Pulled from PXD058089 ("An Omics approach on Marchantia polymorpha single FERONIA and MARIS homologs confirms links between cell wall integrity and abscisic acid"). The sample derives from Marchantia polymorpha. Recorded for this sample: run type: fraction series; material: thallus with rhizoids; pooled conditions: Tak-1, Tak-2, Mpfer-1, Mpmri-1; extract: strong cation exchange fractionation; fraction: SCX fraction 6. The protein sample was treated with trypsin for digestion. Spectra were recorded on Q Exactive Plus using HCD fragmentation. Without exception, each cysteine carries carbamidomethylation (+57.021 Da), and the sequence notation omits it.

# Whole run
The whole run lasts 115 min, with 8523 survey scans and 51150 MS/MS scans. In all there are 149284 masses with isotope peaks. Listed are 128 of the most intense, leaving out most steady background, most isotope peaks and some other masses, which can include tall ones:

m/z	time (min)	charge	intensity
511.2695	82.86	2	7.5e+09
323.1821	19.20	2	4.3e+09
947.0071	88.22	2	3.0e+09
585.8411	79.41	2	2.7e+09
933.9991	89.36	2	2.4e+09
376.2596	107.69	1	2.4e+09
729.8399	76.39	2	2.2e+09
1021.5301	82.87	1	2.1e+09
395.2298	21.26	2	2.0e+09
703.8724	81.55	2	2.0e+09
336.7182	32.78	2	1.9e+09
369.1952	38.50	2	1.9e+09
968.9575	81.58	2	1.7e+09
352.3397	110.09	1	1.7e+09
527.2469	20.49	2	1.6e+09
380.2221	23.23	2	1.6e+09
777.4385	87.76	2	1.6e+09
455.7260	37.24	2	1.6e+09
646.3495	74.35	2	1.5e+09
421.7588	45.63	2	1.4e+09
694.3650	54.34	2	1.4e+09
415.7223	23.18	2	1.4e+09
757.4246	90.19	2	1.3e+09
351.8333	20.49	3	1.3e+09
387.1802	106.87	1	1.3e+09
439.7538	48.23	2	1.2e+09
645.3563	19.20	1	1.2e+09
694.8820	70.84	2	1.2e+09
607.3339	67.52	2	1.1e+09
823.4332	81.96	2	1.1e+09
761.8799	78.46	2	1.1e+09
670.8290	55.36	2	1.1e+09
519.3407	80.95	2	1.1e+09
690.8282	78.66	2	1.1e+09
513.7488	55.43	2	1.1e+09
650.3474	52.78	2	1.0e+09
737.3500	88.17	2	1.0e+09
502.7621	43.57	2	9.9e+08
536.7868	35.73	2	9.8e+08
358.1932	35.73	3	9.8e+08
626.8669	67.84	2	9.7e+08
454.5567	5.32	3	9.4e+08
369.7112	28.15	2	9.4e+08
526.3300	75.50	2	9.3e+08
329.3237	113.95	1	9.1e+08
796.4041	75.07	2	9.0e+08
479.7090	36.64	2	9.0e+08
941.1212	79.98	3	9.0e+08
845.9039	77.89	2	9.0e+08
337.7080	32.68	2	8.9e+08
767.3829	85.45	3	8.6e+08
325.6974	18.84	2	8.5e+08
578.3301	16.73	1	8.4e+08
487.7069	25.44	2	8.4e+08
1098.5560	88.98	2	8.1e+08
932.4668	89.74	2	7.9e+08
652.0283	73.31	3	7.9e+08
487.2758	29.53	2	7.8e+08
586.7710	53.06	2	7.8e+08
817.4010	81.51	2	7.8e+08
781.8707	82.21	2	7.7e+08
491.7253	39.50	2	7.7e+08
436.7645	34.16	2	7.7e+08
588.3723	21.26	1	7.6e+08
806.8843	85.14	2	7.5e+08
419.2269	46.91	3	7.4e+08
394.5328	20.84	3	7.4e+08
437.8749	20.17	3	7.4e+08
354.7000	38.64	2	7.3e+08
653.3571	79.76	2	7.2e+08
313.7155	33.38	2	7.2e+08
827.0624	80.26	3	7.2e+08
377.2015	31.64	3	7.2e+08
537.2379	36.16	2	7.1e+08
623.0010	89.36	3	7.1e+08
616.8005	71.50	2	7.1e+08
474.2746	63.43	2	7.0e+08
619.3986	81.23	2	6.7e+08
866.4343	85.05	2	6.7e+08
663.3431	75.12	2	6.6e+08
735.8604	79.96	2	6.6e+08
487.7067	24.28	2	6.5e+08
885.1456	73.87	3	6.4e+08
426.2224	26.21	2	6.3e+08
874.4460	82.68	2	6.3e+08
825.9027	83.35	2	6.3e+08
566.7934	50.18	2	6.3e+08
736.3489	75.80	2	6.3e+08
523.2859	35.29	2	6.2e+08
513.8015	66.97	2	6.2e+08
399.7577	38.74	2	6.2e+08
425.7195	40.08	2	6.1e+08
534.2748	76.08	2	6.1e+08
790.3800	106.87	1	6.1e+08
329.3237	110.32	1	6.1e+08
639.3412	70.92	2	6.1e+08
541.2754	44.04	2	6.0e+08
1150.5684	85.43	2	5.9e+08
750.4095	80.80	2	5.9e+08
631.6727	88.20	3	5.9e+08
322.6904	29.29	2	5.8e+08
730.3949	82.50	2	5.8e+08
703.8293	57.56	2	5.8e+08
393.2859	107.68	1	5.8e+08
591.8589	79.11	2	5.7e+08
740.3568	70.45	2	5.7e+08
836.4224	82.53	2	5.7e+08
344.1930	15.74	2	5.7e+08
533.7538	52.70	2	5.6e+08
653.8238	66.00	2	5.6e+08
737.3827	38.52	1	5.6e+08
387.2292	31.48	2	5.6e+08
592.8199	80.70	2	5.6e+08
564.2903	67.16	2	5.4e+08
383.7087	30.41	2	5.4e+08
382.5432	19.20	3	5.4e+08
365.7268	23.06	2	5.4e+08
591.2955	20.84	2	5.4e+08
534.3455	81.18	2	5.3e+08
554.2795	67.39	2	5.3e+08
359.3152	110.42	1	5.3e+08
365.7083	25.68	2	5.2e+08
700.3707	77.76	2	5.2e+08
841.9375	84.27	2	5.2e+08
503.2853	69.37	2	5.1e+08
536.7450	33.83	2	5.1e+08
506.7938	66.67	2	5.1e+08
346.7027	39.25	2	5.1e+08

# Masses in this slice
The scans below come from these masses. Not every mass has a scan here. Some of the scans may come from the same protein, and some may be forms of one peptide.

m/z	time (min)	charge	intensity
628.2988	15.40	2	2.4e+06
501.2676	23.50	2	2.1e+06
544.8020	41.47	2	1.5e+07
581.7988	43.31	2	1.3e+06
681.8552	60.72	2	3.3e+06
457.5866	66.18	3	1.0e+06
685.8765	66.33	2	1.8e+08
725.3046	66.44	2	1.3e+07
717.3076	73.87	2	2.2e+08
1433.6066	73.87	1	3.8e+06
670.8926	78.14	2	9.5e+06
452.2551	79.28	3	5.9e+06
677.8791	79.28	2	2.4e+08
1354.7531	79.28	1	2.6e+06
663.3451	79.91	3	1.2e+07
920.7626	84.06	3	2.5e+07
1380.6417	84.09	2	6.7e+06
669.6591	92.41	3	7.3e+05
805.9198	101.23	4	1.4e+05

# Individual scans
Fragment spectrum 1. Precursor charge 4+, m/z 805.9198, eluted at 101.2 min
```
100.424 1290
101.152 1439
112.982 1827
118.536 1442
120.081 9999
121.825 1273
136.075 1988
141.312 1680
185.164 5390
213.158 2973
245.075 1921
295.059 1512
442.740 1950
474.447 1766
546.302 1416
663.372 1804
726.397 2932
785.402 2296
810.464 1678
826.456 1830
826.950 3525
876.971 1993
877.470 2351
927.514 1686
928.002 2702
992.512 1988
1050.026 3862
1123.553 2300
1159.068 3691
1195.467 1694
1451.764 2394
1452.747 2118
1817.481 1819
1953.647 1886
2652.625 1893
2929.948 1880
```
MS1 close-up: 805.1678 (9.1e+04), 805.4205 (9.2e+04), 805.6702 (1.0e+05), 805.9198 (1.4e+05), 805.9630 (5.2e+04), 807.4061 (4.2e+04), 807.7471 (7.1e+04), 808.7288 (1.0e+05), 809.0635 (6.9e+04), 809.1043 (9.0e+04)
Marked peaks: {"y7": 663.372, "y8": 810.464, "y14": 1451.764, "y14^2": 726.397, "y16^2": 826.456, "y17^2": 876.971, "y18^2": 927.514, "b2": 213.158, "b8-H2O": 785.402, "a2": 185.164, "int. DE": 245.075, "Imm-F": 120.081, "y16^2 iso1": 826.950, "y17^2 iso1": 877.470}
Possible identities: {"VLDSSSLTVAFDETTSIADVDKLFAIFAGGK at M+3": "60%"}
From: Glycine cleavage system P protein (AXG93_1062s1130, A0A176W5Y8), if the peptide is right

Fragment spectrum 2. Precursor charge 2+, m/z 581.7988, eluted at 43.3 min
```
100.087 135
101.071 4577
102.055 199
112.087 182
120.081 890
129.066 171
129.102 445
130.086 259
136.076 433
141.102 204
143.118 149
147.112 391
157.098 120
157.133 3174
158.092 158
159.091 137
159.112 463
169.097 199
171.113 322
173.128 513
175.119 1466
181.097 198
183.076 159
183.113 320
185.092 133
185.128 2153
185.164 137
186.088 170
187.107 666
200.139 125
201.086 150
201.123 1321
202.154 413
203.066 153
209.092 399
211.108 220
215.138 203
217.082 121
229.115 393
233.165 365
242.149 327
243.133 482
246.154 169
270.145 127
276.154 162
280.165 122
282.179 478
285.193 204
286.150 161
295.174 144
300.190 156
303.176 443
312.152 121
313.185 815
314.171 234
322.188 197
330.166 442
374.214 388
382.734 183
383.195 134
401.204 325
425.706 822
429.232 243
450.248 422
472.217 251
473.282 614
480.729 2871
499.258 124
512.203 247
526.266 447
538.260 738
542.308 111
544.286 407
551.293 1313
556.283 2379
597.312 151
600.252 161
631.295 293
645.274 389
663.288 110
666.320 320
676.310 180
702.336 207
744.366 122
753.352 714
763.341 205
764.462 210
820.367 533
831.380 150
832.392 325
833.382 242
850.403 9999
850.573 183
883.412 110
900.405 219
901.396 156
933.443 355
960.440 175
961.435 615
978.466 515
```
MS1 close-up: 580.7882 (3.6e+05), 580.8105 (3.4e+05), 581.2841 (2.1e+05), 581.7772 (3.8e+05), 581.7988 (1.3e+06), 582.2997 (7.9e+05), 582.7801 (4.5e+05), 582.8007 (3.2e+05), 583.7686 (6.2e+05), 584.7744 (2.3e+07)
Marked peaks: {"y1": 175.119, "y2": 303.176, "y3": 450.248, "y4": 551.293, "y5": 666.320, "y6": 753.352, "y7": 850.403, "y7^2": 425.706, "y8": 978.466, "b2": 185.128, "b3": 313.185, "y1-NH3": 158.092, "y2-NH3": 286.150, "y7-H2O": 832.392, "y7-NH3": 833.382, "y8-NH3": 961.435, "y8-H2O^2": 480.729, "b3-H2O": 295.174, "a2": 157.133, "a3": 285.193, "int. PS-CO": 157.098, "int. PS": 185.092, "int. SD": 203.066, "int. DT": 217.082, "int. LQ": 242.149, "Imm-Q": 101.071, "Imm-R-NH3": 112.087, "Imm-F": 120.081}
Possible identities: {"ALQPSDTFQR": "99%"}
From: Glycine cleavage system P protein (AXG93_1062s1130, A0A176W5Y8)

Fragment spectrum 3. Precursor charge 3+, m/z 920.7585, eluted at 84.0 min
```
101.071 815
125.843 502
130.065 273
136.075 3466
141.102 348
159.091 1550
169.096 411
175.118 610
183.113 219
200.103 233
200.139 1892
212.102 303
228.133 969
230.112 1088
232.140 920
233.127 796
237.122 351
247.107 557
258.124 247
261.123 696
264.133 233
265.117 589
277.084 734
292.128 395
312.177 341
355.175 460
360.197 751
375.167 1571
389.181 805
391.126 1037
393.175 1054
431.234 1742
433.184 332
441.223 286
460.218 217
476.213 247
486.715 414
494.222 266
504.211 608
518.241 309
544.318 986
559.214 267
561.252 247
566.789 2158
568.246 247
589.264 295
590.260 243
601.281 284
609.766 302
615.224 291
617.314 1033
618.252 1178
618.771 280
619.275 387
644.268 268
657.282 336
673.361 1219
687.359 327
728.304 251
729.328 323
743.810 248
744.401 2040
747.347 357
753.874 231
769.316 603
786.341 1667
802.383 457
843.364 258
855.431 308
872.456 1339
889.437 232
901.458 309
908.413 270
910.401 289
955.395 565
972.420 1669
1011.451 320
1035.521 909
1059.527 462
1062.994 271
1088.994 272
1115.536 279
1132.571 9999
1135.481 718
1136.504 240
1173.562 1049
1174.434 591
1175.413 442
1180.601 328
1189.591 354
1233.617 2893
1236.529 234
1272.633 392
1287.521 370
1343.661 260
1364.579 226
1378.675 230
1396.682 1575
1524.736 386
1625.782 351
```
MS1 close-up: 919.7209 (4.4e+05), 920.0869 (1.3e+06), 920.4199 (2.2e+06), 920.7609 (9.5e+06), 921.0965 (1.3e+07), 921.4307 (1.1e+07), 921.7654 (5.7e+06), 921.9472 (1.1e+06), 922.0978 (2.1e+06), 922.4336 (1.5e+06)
Marked peaks: {"y1": 175.118, "y2": 232.140, "y3": 360.197, "y4": 431.234, "y5": 544.318, "y6": 673.361, "y7": 744.401, "y8": 872.456, "y9": 1035.521, "y10": 1132.571, "y10^2": 566.789, "y11": 1233.617, "y11^2": 617.314, "y12": 1396.682, "y13": 1524.736, "y14": 1625.782, "b2": 228.133, "b3": 375.167, "b4": 504.211, "b5": 618.252, "b7": 786.341, "b8": 972.420, "b9": 1135.481, "b10": 1236.529, "b11": 1364.579, "y8-NH3": 855.431, "y10-NH3": 1115.536, "y12-H2O": 1378.675, "y13-H2O^2": 753.874, "b7-NH3": 769.316, "b8-NH3": 955.395, "a2": 200.139, "a4": 476.213, "a5": 590.260, "int. PA-CO": 141.102, "int. PA": 169.096, "int. QA": 200.103, "int. NP": 212.102, "int. TQ": 230.112, "int. PY-CO": 233.127, "int. YT-CO": 237.122, "int. YT-H2O": 247.107, "int. AW": 258.124, "int. PY": 261.123, "int. QY-CO": 264.133, "int. YT": 265.117, "int. M[Oxidation]E": 277.084, "int. QY": 292.128, "int. PAW": 355.175, "int. PYQ": 389.181, "int. M[Oxidation]EN": 391.126, "int. YTQ": 393.175, "int. PYQA": 460.218, "int. TQYT": 494.222, "int. PAWY": 518.241, "int. PAWYTQ": 747.347, "Imm-Q": 101.071, "Imm-Y": 136.075, "Imm-W": 159.091}
Possible identities: {"NIM[Oxidation]ENPAWYTQYTPYQAEIAQGR": "99%"}
From: Glycine cleavage system P protein (AXG93_1062s1130, A0A176W5Y8)

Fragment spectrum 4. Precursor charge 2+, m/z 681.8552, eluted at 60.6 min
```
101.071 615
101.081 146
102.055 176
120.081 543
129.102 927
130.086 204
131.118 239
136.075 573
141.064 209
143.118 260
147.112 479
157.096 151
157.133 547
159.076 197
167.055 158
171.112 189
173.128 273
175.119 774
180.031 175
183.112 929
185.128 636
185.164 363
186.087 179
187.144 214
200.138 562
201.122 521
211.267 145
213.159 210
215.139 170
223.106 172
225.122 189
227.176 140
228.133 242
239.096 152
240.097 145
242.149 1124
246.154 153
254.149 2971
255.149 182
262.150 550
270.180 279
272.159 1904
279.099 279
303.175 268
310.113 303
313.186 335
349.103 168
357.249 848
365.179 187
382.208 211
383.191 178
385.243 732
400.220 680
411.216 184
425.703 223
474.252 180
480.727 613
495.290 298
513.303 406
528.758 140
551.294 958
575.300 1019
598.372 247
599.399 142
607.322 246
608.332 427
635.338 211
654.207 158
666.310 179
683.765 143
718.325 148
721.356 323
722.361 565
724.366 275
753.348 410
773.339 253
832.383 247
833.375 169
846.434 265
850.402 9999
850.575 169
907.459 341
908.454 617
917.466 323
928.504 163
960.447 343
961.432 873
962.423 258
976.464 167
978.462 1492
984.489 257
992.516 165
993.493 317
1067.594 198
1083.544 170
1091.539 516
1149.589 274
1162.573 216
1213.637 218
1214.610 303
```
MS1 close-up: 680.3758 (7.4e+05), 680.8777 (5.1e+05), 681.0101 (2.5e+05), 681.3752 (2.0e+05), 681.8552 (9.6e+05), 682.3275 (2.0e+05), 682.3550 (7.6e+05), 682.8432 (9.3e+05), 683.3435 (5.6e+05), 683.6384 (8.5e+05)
Relative to scan 2, this peptide measures about 200.11 Da heavier. Shared peaks include scan 2's y1, y2, y4, y5, y6, y7, y7^2 and y8. Shifted by that mass: that scan's b2 to 385.243 (b4 here), b3 to 513.303 (b5 here).
Marked peaks: {"y1": 175.119, "y2": 303.175, "y4": 551.294, "y5": 666.310, "y6": 753.348, "y7": 850.402, "y7^2": 425.703, "y8": 978.462, "y9": 1091.539, "y10": 1162.573, "b2": 201.122, "b3": 272.159, "b4": 385.243, "b5": 513.303, "y7-H2O": 832.383, "y7-NH3": 833.375, "y8-H2O": 960.447, "y8-NH3": 961.432, "y8-H2O^2": 480.727, "b2-H2O": 183.112, "b3-H2O": 254.149, "b5-H2O": 495.290, "a2": 173.128, "a4": 357.249, "int. SA-H2O": 141.064, "int. AL-CO": 157.133, "int. SA": 159.076, "int. AL": 185.128, "int. LQ": 242.149, "int. ALQ": 313.186, "int. SALQ": 400.220, "Imm-Q": 101.071, "Imm-F": 120.081}
Possible identities: {"LSALQPSDTFQR": "99%"}
From: Glycine cleavage system P protein (AXG93_1062s1130, A0A176W5Y8)

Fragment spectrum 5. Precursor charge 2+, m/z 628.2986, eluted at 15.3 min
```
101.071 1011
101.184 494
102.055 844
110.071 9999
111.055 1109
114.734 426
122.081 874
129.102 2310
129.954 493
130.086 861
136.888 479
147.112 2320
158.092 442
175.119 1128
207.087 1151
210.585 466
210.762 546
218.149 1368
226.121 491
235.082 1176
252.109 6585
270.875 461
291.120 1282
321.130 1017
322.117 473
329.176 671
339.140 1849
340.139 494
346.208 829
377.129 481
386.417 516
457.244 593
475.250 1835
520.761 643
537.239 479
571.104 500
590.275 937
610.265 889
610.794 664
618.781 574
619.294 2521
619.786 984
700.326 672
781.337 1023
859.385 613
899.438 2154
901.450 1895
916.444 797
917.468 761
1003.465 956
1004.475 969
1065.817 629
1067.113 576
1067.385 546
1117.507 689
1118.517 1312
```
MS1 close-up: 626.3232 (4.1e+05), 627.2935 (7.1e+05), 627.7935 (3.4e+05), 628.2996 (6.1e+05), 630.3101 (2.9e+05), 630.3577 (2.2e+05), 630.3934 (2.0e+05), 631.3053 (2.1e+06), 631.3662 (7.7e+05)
Marked peaks: {"y1": 147.112, "y2": 218.149, "y3": 346.208, "y4": 475.250, "y5": 590.275, "b2": 252.109, "b3": 339.140, "b7": 781.337, "y1-H2O": 129.102, "y1-NH3": 130.086, "y4-H2O": 457.244, "y8-H2O": 899.438, "b2-NH3": 235.082, "b3-H2O": 321.130, "b3-NH3": 322.117, "parent-H2O^2": 619.294, "parent-NH3^2": 619.786, "Imm-Q": 101.071, "Imm-E": 102.055, "Imm-H": 110.071}
Possible identities: {"HNSP[Oxidation]TLDEQAK": "65%"}
From: Glycine cleavage system P protein (AXG93_1062s1130, A0A176W5Y8), if the peptide is right

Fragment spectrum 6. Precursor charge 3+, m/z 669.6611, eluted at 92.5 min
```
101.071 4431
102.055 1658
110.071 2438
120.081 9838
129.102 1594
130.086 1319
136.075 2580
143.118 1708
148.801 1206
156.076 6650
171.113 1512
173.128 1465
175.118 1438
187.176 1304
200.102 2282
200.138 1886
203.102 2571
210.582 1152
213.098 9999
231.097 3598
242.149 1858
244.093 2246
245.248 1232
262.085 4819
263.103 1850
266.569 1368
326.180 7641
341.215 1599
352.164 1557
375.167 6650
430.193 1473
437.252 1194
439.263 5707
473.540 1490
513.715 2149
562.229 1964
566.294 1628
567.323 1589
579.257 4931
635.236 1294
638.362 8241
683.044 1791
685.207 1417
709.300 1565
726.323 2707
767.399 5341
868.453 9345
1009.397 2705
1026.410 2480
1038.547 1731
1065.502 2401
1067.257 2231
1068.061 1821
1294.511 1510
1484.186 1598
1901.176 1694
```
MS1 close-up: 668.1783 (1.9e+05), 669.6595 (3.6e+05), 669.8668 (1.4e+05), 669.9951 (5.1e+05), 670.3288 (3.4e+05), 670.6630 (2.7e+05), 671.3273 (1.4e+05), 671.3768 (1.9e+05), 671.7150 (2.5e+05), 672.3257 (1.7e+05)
Marked peaks: {"y1": 156.076, "y2": 213.098, "y3": 326.180, "y4": 439.263, "y5": 567.323, "y6": 638.362, "y7": 767.399, "y8": 868.453, "y10": 1038.547, "b2": 262.085, "b3": 375.167, "b5": 579.257, "b6": 726.323, "b5-NH3": 562.229, "b6-NH3": 709.300, "b9-NH3": 1009.397, "int. LG-CO": 143.118, "int. LG": 171.113, "int. AQ": 200.102, "int. TE-CO": 203.102, "int. TE": 231.097, "int. QL": 242.149, "int. DQ": 244.093, "int. FD": 263.103, "int. GFF": 352.164, "int. TEAQ": 430.193, "Imm-Q": 101.071, "Imm-E": 102.055, "Imm-H": 110.071, "Imm-F": 120.081}
Possible identities: {"M[Oxidation]NLGFFDQGLTEAQLLGH": "99%"}
From: Glycine cleavage system P protein (AXG93_1062s1130, A0A176W5Y8)

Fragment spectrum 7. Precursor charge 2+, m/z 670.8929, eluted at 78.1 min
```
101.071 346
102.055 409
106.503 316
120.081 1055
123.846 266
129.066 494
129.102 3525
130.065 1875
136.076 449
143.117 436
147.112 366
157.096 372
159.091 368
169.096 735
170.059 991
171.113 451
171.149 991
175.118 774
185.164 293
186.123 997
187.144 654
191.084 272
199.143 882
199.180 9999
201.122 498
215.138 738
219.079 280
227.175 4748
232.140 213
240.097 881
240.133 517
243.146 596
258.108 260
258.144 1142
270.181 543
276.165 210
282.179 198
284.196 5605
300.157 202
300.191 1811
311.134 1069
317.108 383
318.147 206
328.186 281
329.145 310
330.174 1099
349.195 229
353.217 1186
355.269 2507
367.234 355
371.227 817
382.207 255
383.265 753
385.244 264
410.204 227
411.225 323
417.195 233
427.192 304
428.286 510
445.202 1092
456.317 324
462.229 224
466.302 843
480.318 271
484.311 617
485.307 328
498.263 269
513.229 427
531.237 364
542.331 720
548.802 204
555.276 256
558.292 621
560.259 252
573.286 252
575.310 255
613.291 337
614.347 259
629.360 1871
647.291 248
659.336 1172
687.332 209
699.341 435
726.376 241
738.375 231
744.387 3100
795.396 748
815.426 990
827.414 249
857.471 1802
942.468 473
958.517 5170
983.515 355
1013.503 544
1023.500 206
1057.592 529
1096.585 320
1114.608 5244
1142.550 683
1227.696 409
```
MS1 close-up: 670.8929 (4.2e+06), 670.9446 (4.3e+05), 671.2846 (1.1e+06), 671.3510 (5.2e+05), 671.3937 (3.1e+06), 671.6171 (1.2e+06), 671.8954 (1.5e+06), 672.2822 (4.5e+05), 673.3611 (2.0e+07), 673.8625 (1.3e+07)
Marked peaks: {"y3": 300.191, "y4": 428.286, "y5": 485.307, "y6": 542.331, "y7": 629.360, "y8": 744.387, "y9": 857.471, "y10": 958.517, "y11": 1057.592, "y12": 1114.608, "y13": 1227.696, "y13^2": 614.347, "b2": 227.175, "b3": 284.196, "b4": 383.265, "b5": 484.311, "y3-H2O": 282.179, "y8-H2O": 726.376, "y12-H2O^2": 548.802, "b5-H2O": 466.302, "a2": 199.180, "a4": 355.269, "a5": 456.317, "int. GV-CO": 129.102, "int. IG-CO": 143.117, "int. GV": 157.096, "int. PA": 169.096, "int. IG": 171.113, "int. GK": 186.123, "int. TI-CO": 187.144, "int. VT": 201.122, "int. TI": 215.138, "int. GVT-H2O": 240.133, "int. GGK": 243.146, "int. GVT": 258.144, "int. IGV": 270.181, "int. DSGG": 317.108, "int. SGGK": 330.174, "int. IGVT": 371.227, "int. TIDS": 417.195}
Possible identities: {"IIGVTIDSGGKPAL": "99%"}
From: Glycine cleavage system P protein (AXG93_1062s1130, A0A176W5Y8)

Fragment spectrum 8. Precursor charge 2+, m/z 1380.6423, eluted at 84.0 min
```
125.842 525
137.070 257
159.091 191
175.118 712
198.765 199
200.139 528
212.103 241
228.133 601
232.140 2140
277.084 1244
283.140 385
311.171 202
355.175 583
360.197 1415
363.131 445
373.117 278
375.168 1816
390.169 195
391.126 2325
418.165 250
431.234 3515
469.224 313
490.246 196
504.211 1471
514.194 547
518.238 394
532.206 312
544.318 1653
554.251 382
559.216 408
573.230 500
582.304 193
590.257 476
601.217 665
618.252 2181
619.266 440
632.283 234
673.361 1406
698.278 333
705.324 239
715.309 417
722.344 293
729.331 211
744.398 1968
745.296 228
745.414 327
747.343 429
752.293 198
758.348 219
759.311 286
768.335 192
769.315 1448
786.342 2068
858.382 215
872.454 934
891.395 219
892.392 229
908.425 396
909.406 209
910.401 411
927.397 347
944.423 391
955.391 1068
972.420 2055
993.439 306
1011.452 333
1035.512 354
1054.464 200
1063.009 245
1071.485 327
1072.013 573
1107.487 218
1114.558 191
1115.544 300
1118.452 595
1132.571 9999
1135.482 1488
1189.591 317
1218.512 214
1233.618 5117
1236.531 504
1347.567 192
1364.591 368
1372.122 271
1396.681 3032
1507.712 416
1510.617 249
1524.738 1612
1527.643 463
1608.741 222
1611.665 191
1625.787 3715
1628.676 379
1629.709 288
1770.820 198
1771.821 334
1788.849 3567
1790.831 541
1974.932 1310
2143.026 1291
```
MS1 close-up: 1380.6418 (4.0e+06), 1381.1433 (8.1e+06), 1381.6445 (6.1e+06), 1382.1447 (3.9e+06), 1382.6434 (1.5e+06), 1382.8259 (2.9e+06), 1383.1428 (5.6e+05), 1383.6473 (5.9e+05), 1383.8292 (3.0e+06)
Same neutral mass as scan 3, at another charge and at about the same time. Recurring here: scan 3's y7, y8, y9, y10, y11, y12, y13 and y14.
Marked peaks: {"y1": 175.118, "y2": 232.140, "y3": 360.197, "y4": 431.234, "y5": 544.318, "y6": 673.361, "y7": 744.398, "y8": 872.454, "y9": 1035.512, "y10": 1132.571, "y11": 1233.618, "y12": 1396.681, "y13": 1524.738, "y14": 1625.787, "y15": 1788.849, "y16": 1974.932, "y18": 2143.026, "y18^2": 1072.013, "b2": 228.133, "b3": 375.168, "b4": 504.211, "b5": 618.252, "b6": 715.309, "b7": 786.342, "b8": 972.420, "b9": 1135.482, "b10": 1236.531, "b11": 1364.591, "b12": 1527.643, "y10-H2O": 1114.558, "y10-NH3": 1115.544, "y13-NH3": 1507.712, "y15-NH3": 1771.821, "y18-H2O^2": 1063.009, "b3-CH4SO": 311.171, "b5-CH4SO": 554.251, "b6-NH3": 698.278, "b7-CH4SO": 722.344, "b7-H2O": 768.335, "b7-NH3": 769.315, "b8-CH4SO": 908.425, "b8-NH3": 955.391, "b9-CH4SO": 1071.485, "b9-NH3": 1118.452, "b10-H2O": 1218.512, "b11-NH3": 1347.567, "b12-NH3": 1510.617, "b13-NH3": 1611.665, "a2": 200.139, "a5": 590.257, "a7": 758.348, "a8": 944.423, "a9": 1107.487, "parent-NH3^2": 1372.122, "int. NP": 212.103, "int. M[Oxidation]E": 277.084, "int. NPA": 283.140, "int. PAW": 355.175, "int. M[Oxidation]EN-H2O": 373.117, "int. IM[Oxidation]E": 390.169, "int. M[Oxidation]EN": 391.126, "int. PAWY": 518.238, "int. PAWYTQ": 747.343, "Imm-W": 159.091}
Possible identities: {"NIM[Oxidation]ENPAWYTQYTPYQAEIAQGR": "99%"}
From: Glycine cleavage system P protein (AXG93_1062s1130, A0A176W5Y8)

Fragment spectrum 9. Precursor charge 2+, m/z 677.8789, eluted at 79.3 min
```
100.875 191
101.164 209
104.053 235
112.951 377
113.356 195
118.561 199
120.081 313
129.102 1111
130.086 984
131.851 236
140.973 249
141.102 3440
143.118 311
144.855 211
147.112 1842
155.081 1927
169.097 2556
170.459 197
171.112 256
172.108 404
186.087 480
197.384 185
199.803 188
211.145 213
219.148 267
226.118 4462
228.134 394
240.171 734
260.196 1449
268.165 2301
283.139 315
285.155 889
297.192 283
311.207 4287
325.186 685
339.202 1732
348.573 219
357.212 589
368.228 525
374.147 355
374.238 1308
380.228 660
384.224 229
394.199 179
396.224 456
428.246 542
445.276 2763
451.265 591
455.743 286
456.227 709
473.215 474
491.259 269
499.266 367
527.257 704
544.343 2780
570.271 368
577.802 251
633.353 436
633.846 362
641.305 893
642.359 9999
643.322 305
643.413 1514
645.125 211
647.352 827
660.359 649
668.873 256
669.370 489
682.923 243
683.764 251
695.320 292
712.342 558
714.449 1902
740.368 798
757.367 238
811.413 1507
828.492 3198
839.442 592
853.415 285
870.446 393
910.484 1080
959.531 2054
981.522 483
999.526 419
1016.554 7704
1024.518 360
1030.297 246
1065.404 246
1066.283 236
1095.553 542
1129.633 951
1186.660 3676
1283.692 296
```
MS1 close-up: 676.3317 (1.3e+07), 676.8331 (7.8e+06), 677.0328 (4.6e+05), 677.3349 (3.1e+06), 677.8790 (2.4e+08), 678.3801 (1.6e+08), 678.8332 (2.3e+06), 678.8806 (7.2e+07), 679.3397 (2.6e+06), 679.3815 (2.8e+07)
Marked peaks: {"y1": 147.112, "y2": 260.196, "y3": 374.238, "y4": 445.276, "y5": 544.343, "y6": 643.413, "y7": 714.449, "y8": 828.492, "y9": 959.531, "y10": 1016.554, "y11": 1129.633, "y12": 1186.660, "y13^2": 642.359, "b2": 169.097, "b3": 226.118, "b4": 339.202, "b5": 396.224, "b6": 527.257, "b7": 641.305, "b8": 712.342, "b9": 811.413, "b10": 910.484, "b11": 981.522, "b12": 1095.553, "y1-H2O": 129.102, "y1-NH3": 130.086, "y3-NH3": 357.212, "y4-NH3": 428.246, "y10-NH3": 999.526, "y13-NH3^2": 633.846, "b8-NH3": 695.320, "a2": 141.102, "a4": 311.207, "a5": 368.228, "a6": 499.266, "parent-H2O^2": 668.873, "parent-NH3^2": 669.370, "int. GL-CO": 143.118, "int. PG": 155.081, "int. GL": 171.112, "int. NA": 186.087, "int. NL": 228.134, "int. PGL": 268.165, "int. NAV": 285.155, "int. PGLG": 325.186, "int. GMNA": 374.147, "int. NAVV": 384.224, "int. PGLGM": 456.227, "int. PGLGMN": 570.271, "Imm-M": 104.053}
Possible identities: {"APGLGMNAVVANLK": "99%"}
From: Glycine cleavage system P protein (AXG93_1062s1130, A0A176W5Y8)

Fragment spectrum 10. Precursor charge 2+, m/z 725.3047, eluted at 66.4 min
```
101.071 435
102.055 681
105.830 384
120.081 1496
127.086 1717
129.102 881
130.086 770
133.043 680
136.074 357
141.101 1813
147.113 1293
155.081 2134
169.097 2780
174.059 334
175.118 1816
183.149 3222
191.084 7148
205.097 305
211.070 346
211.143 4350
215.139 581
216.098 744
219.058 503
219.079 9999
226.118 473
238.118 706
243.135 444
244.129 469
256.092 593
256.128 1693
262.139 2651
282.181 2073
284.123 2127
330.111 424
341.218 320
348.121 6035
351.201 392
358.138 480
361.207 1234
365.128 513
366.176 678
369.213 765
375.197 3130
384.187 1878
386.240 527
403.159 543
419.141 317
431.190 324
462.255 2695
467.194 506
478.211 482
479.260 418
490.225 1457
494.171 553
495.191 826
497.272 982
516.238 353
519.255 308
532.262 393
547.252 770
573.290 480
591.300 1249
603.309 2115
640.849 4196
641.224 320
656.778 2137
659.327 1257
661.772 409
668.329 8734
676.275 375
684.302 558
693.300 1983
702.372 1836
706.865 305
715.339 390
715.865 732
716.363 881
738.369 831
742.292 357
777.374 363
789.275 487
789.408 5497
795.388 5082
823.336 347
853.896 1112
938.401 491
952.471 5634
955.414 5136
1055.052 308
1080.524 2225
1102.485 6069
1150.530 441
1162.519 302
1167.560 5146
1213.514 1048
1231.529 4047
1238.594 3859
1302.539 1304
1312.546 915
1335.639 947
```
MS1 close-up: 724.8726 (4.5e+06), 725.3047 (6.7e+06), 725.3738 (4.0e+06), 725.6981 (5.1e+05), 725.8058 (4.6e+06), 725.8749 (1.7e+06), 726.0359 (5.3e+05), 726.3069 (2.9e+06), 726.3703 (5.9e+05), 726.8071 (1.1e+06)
Marked peaks: {"y1": 147.113, "y2": 262.139, "y3": 361.207, "y4": 462.255, "y5": 591.300, "y6": 738.369, "y7": 795.388, "y8": 955.414, "y8^2": 478.211, "y9": 1102.485, "y10": 1231.529, "b2": 219.079, "b3": 348.121, "b4": 495.191, "y1-H2O": 129.102, "y1-NH3": 130.086, "y2-H2O": 244.129, "y5-H2O": 573.290, "y7-H2O": 777.374, "y10-H2O": 1213.514, "b2-CH4SO": 155.081, "b3-CH4SO": 284.123, "b3-H2O": 330.111, "b4-CH4SO": 431.190, "a2": 191.084, "a4": 467.194, "parent-CH4SO^2": 693.300, "int. FCG": 365.128, "int. EFCG": 494.171, "Imm-E": 102.055, "Imm-F": 120.081, "Imm-C(cam)": 133.043}
Possible identities: {"M[Oxidation]AEFCGFETVDK": "99%"}
From: Glycine cleavage system P protein (AXG93_1062s1130, A0A176W5Y8)
Likely interfering peptide: LPASQYSVLDAER (2+), giving y1 175.118, b2 211.143, b3 282.181, b4 369.213, y3 375.197, y4 490.225, b5 497.272, y5 603.309, y6 702.372, y7 789.408, y8 952.471, y9 1080.524, y10 1167.560, y11 1238.594

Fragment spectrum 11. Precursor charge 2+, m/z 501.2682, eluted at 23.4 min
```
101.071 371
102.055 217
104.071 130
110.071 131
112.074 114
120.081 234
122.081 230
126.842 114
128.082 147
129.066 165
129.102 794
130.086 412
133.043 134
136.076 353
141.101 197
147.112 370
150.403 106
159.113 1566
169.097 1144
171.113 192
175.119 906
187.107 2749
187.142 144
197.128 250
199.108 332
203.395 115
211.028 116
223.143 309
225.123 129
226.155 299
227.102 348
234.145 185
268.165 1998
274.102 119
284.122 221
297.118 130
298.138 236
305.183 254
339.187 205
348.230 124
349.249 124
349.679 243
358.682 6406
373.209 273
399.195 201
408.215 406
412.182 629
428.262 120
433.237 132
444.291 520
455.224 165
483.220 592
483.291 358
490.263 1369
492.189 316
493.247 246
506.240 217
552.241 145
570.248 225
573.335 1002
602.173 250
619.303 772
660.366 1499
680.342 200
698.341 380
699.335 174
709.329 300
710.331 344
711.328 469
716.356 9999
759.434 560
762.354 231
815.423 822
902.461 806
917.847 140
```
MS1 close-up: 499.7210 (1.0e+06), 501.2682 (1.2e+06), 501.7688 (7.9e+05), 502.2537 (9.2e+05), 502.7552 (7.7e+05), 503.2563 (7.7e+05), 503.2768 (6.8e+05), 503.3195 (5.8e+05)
Marked peaks: {"y1": 147.112, "y2": 234.145, "y3": 305.183, "y4": 433.237, "y5": 490.263, "y6": 619.303, "y7": 716.356, "y7^2": 358.682, "y8": 815.423, "y8^2": 408.215, "y9": 902.461, "b2": 187.107, "y1-H2O": 129.102, "y1-NH3": 130.086, "y7-H2O": 698.341, "y7-NH3": 699.335, "y7-H2O^2": 349.679, "b2-H2O": 169.097, "b3-H2O": 268.165, "a2": 159.113, "int. VP": 197.128, "int. PE-CO": 199.108, "int. PE": 227.102, "int. PEG": 284.122, "int. PEGQ": 412.182, "int. PEGQA": 483.220, "int. PEGQAS": 570.248, "Imm-Q": 101.071, "Imm-E": 102.055}
Possible identities: {"VSVPEGQASK": "99%"}
From: Glycine cleavage system P protein (AXG93_1062s1130, A0A176W5Y8)

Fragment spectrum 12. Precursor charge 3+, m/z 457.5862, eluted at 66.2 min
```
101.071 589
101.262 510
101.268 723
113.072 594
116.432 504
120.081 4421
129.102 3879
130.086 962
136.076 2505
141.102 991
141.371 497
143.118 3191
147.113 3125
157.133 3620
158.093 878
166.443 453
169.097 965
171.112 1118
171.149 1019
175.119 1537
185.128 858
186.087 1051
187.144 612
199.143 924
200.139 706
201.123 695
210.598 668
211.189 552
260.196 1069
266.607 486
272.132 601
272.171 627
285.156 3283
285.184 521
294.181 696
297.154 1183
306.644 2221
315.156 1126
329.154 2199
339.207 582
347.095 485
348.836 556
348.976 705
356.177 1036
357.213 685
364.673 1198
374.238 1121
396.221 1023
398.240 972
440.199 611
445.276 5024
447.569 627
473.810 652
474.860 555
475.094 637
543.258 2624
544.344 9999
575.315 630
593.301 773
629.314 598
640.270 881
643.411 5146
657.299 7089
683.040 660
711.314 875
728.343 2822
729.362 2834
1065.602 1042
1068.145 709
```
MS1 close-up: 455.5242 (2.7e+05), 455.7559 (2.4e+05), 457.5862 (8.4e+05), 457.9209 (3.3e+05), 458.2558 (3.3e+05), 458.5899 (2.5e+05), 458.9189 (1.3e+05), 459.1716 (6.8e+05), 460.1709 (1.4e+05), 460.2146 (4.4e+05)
Against scan 9, the neutral mass is about 15.99 Da heavier. Recurring here: scan 9's b2, b5, y1, y2, y3, y4, y5 and y6. Moved by the same mass: scan 9's b6 to 543.258, b7 to 657.299, b8 to 728.343.
Marked peaks: {"y1": 147.113, "y2": 260.196, "y3": 374.238, "y4": 445.276, "y5": 544.344, "y6": 643.411, "b2": 169.097, "b5": 396.221, "b6": 543.258, "b7": 657.299, "b8": 728.343, "y1-H2O": 129.102, "y1-NH3": 130.086, "y3-NH3": 357.213, "b7-CH4SO": 593.301, "b7-NH3": 640.270, "b8-NH3": 711.314, "a2": 141.102, "int. GL-CO": 143.118, "int. NA-CO": 158.093, "int. GL": 171.112, "int. VV-CO": 171.149, "int. NA": 186.087, "int. VV": 199.143, "int. NAV": 285.156, "int. VANL": 398.240}
Possible identities: {"APGLGM[Oxidation]NAVVANLK": "98%"}
From: Glycine cleavage system P protein (AXG93_1062s1130, A0A176W5Y8)

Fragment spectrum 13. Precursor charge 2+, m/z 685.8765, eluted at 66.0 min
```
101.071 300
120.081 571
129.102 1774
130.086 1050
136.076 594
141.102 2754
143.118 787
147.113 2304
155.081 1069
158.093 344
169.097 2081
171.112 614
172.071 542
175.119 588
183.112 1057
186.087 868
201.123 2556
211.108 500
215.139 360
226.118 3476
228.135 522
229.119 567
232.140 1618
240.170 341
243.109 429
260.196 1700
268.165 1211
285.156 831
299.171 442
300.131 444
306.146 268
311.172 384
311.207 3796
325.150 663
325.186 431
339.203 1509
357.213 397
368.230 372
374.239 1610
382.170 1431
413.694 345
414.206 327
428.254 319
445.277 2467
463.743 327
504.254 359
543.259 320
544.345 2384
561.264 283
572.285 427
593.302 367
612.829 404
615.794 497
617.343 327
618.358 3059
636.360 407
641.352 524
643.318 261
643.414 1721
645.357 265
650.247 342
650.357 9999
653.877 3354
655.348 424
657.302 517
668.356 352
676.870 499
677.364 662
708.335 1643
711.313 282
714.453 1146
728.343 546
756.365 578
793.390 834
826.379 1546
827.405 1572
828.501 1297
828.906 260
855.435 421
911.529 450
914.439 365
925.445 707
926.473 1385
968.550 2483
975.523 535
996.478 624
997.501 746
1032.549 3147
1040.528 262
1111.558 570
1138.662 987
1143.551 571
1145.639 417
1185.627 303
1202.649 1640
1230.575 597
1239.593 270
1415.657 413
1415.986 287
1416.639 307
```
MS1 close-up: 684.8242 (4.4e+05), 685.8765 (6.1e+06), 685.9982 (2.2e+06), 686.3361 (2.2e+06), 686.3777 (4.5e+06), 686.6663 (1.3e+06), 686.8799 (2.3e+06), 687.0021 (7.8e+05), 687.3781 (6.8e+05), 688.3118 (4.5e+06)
The same neutral mass as scan 12, in a different charge state and at about the same time. Shared peaks include that scan's b7, b8, y1, y2, y3, y4, y5 and y6.
Marked peaks: {"y1": 147.113, "y2": 260.196, "y3": 374.239, "y4": 445.277, "y5": 544.345, "y6": 643.414, "y7": 714.453, "y8": 828.501, "y9": 975.523, "y10": 1032.549, "y11": 1145.639, "y12": 1202.649, "y13^2": 650.357, "b2": 169.097, "b3": 226.118, "b4": 339.203, "b6": 543.259, "b7": 657.302, "b8": 728.343, "b9": 827.405, "b10": 926.473, "b11": 997.501, "b12": 1111.558, "y1-H2O": 129.102, "y1-NH3": 130.086, "y3-NH3": 357.213, "y4-NH3": 428.254, "y9-CH4SO": 911.529, "y10-CH4SO": 968.550, "y12-CH4SO": 1138.662, "y12-NH3": 1185.627, "y13-CH4SO^2": 618.358, "b7-CH4SO": 593.302, "b8-NH3": 711.313, "a2": 141.102, "a4": 311.207, "parent-CH4SO^2": 653.877, "parent-H2O^2": 676.870, "parent-NH3^2": 677.364, "int. GL-CO": 143.118, "int. PG": 155.081, "int. NA-CO": 158.093, "int. GL": 171.112, "int. NA": 186.087, "int. NL": 228.135, "int. PGL": 268.165, "int. NAV": 285.156, "int. ANL": 299.171, "int. PGLG": 325.186}
Possible identities: {"APGLGM[Oxidation]NAVVANLK": "99%"}
From: Glycine cleavage system P protein (AXG93_1062s1130, A0A176W5Y8)
Likely interfering peptide: EVNGAGINASFAVHQDVDGR (3+), giving y1 175.119, b2 229.119, y2 232.140, y5 561.264, y7 826.379, y8 925.445, y10 1143.551, y13 1415.657

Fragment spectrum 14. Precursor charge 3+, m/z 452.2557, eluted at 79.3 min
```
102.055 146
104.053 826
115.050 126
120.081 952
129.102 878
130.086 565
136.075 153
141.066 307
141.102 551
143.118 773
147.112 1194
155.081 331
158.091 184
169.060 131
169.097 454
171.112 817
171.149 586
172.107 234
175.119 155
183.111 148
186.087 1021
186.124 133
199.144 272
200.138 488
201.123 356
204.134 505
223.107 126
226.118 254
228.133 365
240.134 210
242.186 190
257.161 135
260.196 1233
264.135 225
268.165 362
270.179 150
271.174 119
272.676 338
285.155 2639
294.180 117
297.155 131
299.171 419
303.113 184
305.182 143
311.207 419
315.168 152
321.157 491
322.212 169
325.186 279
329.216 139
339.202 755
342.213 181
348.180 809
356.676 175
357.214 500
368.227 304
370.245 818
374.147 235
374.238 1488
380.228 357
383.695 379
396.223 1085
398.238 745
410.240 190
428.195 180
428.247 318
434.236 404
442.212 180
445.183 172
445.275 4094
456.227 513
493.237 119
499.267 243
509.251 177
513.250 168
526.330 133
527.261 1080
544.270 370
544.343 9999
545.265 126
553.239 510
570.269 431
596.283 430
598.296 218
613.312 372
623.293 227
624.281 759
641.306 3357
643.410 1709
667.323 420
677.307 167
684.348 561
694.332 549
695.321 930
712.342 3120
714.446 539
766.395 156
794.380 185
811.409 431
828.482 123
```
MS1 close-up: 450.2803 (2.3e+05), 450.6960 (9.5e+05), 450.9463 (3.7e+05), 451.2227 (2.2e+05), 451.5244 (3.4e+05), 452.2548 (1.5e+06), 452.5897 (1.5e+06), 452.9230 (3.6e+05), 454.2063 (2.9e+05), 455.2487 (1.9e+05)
The same neutral mass as scan 9, in a different charge state and at about the same time. Recurring here: scan 9's b9, y1, y2, y3, y4, y5, y6 and y7.
Marked peaks: {"y1": 147.112, "y2": 260.196, "y3": 374.238, "y4": 445.275, "y5": 544.343, "y5^2": 272.676, "y6": 643.410, "y6^2": 322.212, "y7": 714.446, "b2": 169.097, "b3": 226.118, "b4": 339.202, "b5": 396.223, "b6": 527.261, "b7": 641.306, "b8": 712.342, "b9": 811.409, "y1-H2O": 129.102, "y1-NH3": 130.086, "y2-H2O": 242.186, "y3-NH3": 357.214, "y4-NH3": 428.247, "b6-H2O": 509.251, "b7-H2O": 623.293, "b7-NH3": 624.281, "b8-H2O": 694.332, "b8-NH3": 695.321, "b9-NH3": 794.380, "a2": 141.102, "a4": 311.207, "a5": 368.227, "a6": 499.267, "a7": 613.312, "a8": 684.348, "int. GL-CO": 143.118, "int. PG": 155.081, "int. NA-CO": 158.091, "int. GL": 171.112, "int. VV-CO": 171.149, "int. NA": 186.087, "int. VV": 199.144, "int. NL-CO": 200.138, "int. NL": 228.133, "int. PGL": 268.165, "int. AVV": 270.179, "int. NAV": 285.155, "int. ANL": 299.171, "int. GMN": 303.113, "int. PGLG": 325.186, "int. GMNA": 374.147, "int. VANL": 398.238, "int. PGLGM": 456.227, "int. PGLGMN": 570.269, "Imm-M": 104.053}
Possible identities: {"APGLGMNAVVANLK": "98%"}
From: Glycine cleavage system P protein (AXG93_1062s1130, A0A176W5Y8)

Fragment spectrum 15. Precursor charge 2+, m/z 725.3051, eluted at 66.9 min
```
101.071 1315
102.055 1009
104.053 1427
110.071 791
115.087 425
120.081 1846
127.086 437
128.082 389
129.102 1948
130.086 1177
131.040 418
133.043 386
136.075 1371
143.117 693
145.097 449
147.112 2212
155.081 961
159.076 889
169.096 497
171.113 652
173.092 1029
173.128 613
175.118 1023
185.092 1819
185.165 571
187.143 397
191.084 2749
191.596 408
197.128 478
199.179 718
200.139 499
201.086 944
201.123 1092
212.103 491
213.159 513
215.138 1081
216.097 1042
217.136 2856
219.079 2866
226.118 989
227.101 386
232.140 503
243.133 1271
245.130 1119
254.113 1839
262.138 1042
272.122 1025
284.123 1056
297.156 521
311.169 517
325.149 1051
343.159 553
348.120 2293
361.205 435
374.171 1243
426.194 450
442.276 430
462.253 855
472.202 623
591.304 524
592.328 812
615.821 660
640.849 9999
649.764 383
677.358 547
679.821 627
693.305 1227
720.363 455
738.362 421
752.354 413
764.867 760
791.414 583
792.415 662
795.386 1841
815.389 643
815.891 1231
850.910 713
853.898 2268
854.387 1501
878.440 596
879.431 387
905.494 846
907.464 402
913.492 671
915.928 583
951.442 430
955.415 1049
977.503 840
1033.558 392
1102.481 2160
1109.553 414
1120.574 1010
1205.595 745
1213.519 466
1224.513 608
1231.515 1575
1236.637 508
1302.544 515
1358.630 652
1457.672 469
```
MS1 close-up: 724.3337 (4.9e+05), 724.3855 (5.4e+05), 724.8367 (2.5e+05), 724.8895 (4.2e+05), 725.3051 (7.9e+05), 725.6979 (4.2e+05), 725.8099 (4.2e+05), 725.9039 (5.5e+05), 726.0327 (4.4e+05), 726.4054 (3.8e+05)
Same precursor as scan 10. Shared peaks include scan 10's y2, y3, y4, y6, y7, y8, y9 and y10.
Marked peaks: {"y1": 147.112, "y2": 262.138, "y3": 361.205, "y4": 462.253, "y6": 738.362, "y7": 795.386, "y8": 955.415, "y9": 1102.481, "y10": 1231.515, "b2": 219.079, "b3": 348.120, "y1-H2O": 129.102, "y1-NH3": 130.086, "y10-H2O": 1213.519, "b2-CH4SO": 155.081, "b3-CH4SO": 284.123, "a2": 191.084, "parent-CH4SO^2": 693.305, "Imm-E": 102.055, "Imm-M": 104.053, "Imm-F": 120.081, "Imm-C(cam)": 133.043}
Possible identities: {"M[Oxidation]AEFCGFETVDK": "99%"}
From: Glycine cleavage system P protein (AXG93_1062s1130, A0A176W5Y8)

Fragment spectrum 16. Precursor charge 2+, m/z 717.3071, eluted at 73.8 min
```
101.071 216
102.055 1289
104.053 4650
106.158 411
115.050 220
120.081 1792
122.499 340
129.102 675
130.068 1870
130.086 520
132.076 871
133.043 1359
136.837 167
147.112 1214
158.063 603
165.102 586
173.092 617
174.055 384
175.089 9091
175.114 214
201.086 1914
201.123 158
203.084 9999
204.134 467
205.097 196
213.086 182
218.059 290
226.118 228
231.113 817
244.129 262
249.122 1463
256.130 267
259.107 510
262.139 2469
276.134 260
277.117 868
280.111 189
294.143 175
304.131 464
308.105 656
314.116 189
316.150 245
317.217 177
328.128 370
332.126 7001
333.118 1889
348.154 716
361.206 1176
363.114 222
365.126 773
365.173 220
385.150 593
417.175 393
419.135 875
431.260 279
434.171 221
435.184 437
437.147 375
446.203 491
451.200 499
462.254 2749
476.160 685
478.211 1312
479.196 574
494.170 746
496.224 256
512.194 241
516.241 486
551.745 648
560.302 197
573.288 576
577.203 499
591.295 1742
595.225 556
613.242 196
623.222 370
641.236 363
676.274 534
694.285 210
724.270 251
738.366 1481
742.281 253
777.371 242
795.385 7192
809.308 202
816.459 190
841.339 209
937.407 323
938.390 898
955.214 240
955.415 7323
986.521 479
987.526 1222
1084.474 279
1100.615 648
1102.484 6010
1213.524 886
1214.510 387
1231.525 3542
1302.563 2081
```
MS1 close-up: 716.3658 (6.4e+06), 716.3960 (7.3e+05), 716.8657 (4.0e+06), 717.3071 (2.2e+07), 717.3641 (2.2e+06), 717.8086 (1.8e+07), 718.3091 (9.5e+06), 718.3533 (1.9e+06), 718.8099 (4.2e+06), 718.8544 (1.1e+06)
Compared with scan 10, this peptide measures about 16.00 Da lighter. Shared peaks include scan 10's y4, y5, y6, y7, y8, y8^2, y9 and y10. Shifted by that mass: scan 10's b2 to 203.084, b3 to 332.126, b4 to 479.196.
Marked peaks: {"y1": 147.112, "y2": 262.139, "y3": 361.206, "y4": 462.254, "y5": 591.295, "y6": 738.366, "y7": 795.385, "y8": 955.415, "y8^2": 478.211, "y9": 1102.484, "y9^2": 551.745, "y10": 1231.525, "y11": 1302.563, "b2": 203.084, "b3": 332.126, "b4": 479.196, "y1-H2O": 129.102, "y1-NH3": 130.086, "y2-H2O": 244.129, "y5-H2O": 573.288, "y7-H2O": 777.371, "y8-H2O": 937.407, "y8-NH3": 938.390, "y9-H2O": 1084.474, "y10-H2O": 1213.524, "y10-NH3": 1214.510, "b3-H2O": 314.116, "a2": 175.089, "a3": 304.131, "a4": 451.200, "int. AE-CO": 173.092, "int. AE": 201.086, "int. TV": 201.123, "int. GF": 205.097, "int. CG": 218.059, "int. EF-CO": 249.122, "int. EF-H2O": 259.107, "int. EF": 277.117, "int. FC-CO": 280.111, "int. FC": 308.105, "int. TVD": 316.150, "int. AEF": 348.154, "int. FCG": 365.126, "int. EFC-H2O": 419.135, "int. GFET": 435.184, "int. EFC": 437.147, "int. EFCG": 494.170, "int. FCGF": 512.194, "Imm-E": 102.055, "Imm-M": 104.053, "Imm-F": 120.081, "Imm-C(cam)": 133.043}
Possible identities: {"MAEFCGFETVDK": "99%"}
From: Glycine cleavage system P protein (AXG93_1062s1130, A0A176W5Y8)

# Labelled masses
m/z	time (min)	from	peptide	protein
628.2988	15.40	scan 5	HNSP[Oxidation]TLDEQAK (uncertain)	Glycine cleavage system P protein (A0A176W5Y8), if the peptide is right
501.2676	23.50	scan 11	VSVPEGQASK	Glycine cleavage system P protein (A0A176W5Y8)
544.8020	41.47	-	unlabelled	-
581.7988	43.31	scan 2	ALQPSDTFQR	Glycine cleavage system P protein (A0A176W5Y8)
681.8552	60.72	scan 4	LSALQPSDTFQR	Glycine cleavage system P protein (A0A176W5Y8)
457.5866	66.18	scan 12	APGLGM[Oxidation]NAVVANLK	Glycine cleavage system P protein (A0A176W5Y8)
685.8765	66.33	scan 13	APGLGM[Oxidation]NAVVANLK	Glycine cleavage system P protein (A0A176W5Y8)
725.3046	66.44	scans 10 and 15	M[Oxidation]AEFCGFETVDK	Glycine cleavage system P protein (A0A176W5Y8)
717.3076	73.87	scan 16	MAEFCGFETVDK	Glycine cleavage system P protein (A0A176W5Y8)
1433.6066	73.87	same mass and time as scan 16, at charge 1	MAEFCGFETVDK	Glycine cleavage system P protein (A0A176W5Y8)
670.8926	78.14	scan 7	IIGVTIDSGGKPAL	Glycine cleavage system P protein (A0A176W5Y8)
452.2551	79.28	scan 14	APGLGMNAVVANLK	Glycine cleavage system P protein (A0A176W5Y8)
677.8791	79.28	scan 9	APGLGMNAVVANLK	Glycine cleavage system P protein (A0A176W5Y8)
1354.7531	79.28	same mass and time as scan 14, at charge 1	APGLGMNAVVANLK	Glycine cleavage system P protein (A0A176W5Y8)
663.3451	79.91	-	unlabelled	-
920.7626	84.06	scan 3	NIM[Oxidation]ENPAWYTQYTPYQAEIAQGR	Glycine cleavage system P protein (A0A176W5Y8)
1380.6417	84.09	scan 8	NIM[Oxidation]ENPAWYTQYTPYQAEIAQGR	Glycine cleavage system P protein (A0A176W5Y8)
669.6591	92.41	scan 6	M[Oxidation]NLGFFDQGLTEAQLLGH	Glycine cleavage system P protein (A0A176W5Y8)
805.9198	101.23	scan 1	VLDSSSLTVAFDETTSIADVDKLFAIFAGGK at M+3 (uncertain)	Glycine cleavage system P protein (A0A176W5Y8), if the peptide is right

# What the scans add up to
- Scans 2, 3, 4, 6, 7, 8, 9, 10, 11, 12, 13, 14, 15 and 16: 8 peptides of Glycine cleavage system P protein (AXG93_1062s1130, A0A176W5Y8). These scans cover residues 74-85, 98-109, 124-141, 172-194, 261-274, 372-385 and 465-474 of its 1043 residues. Scans 1 and 5 may belong here too.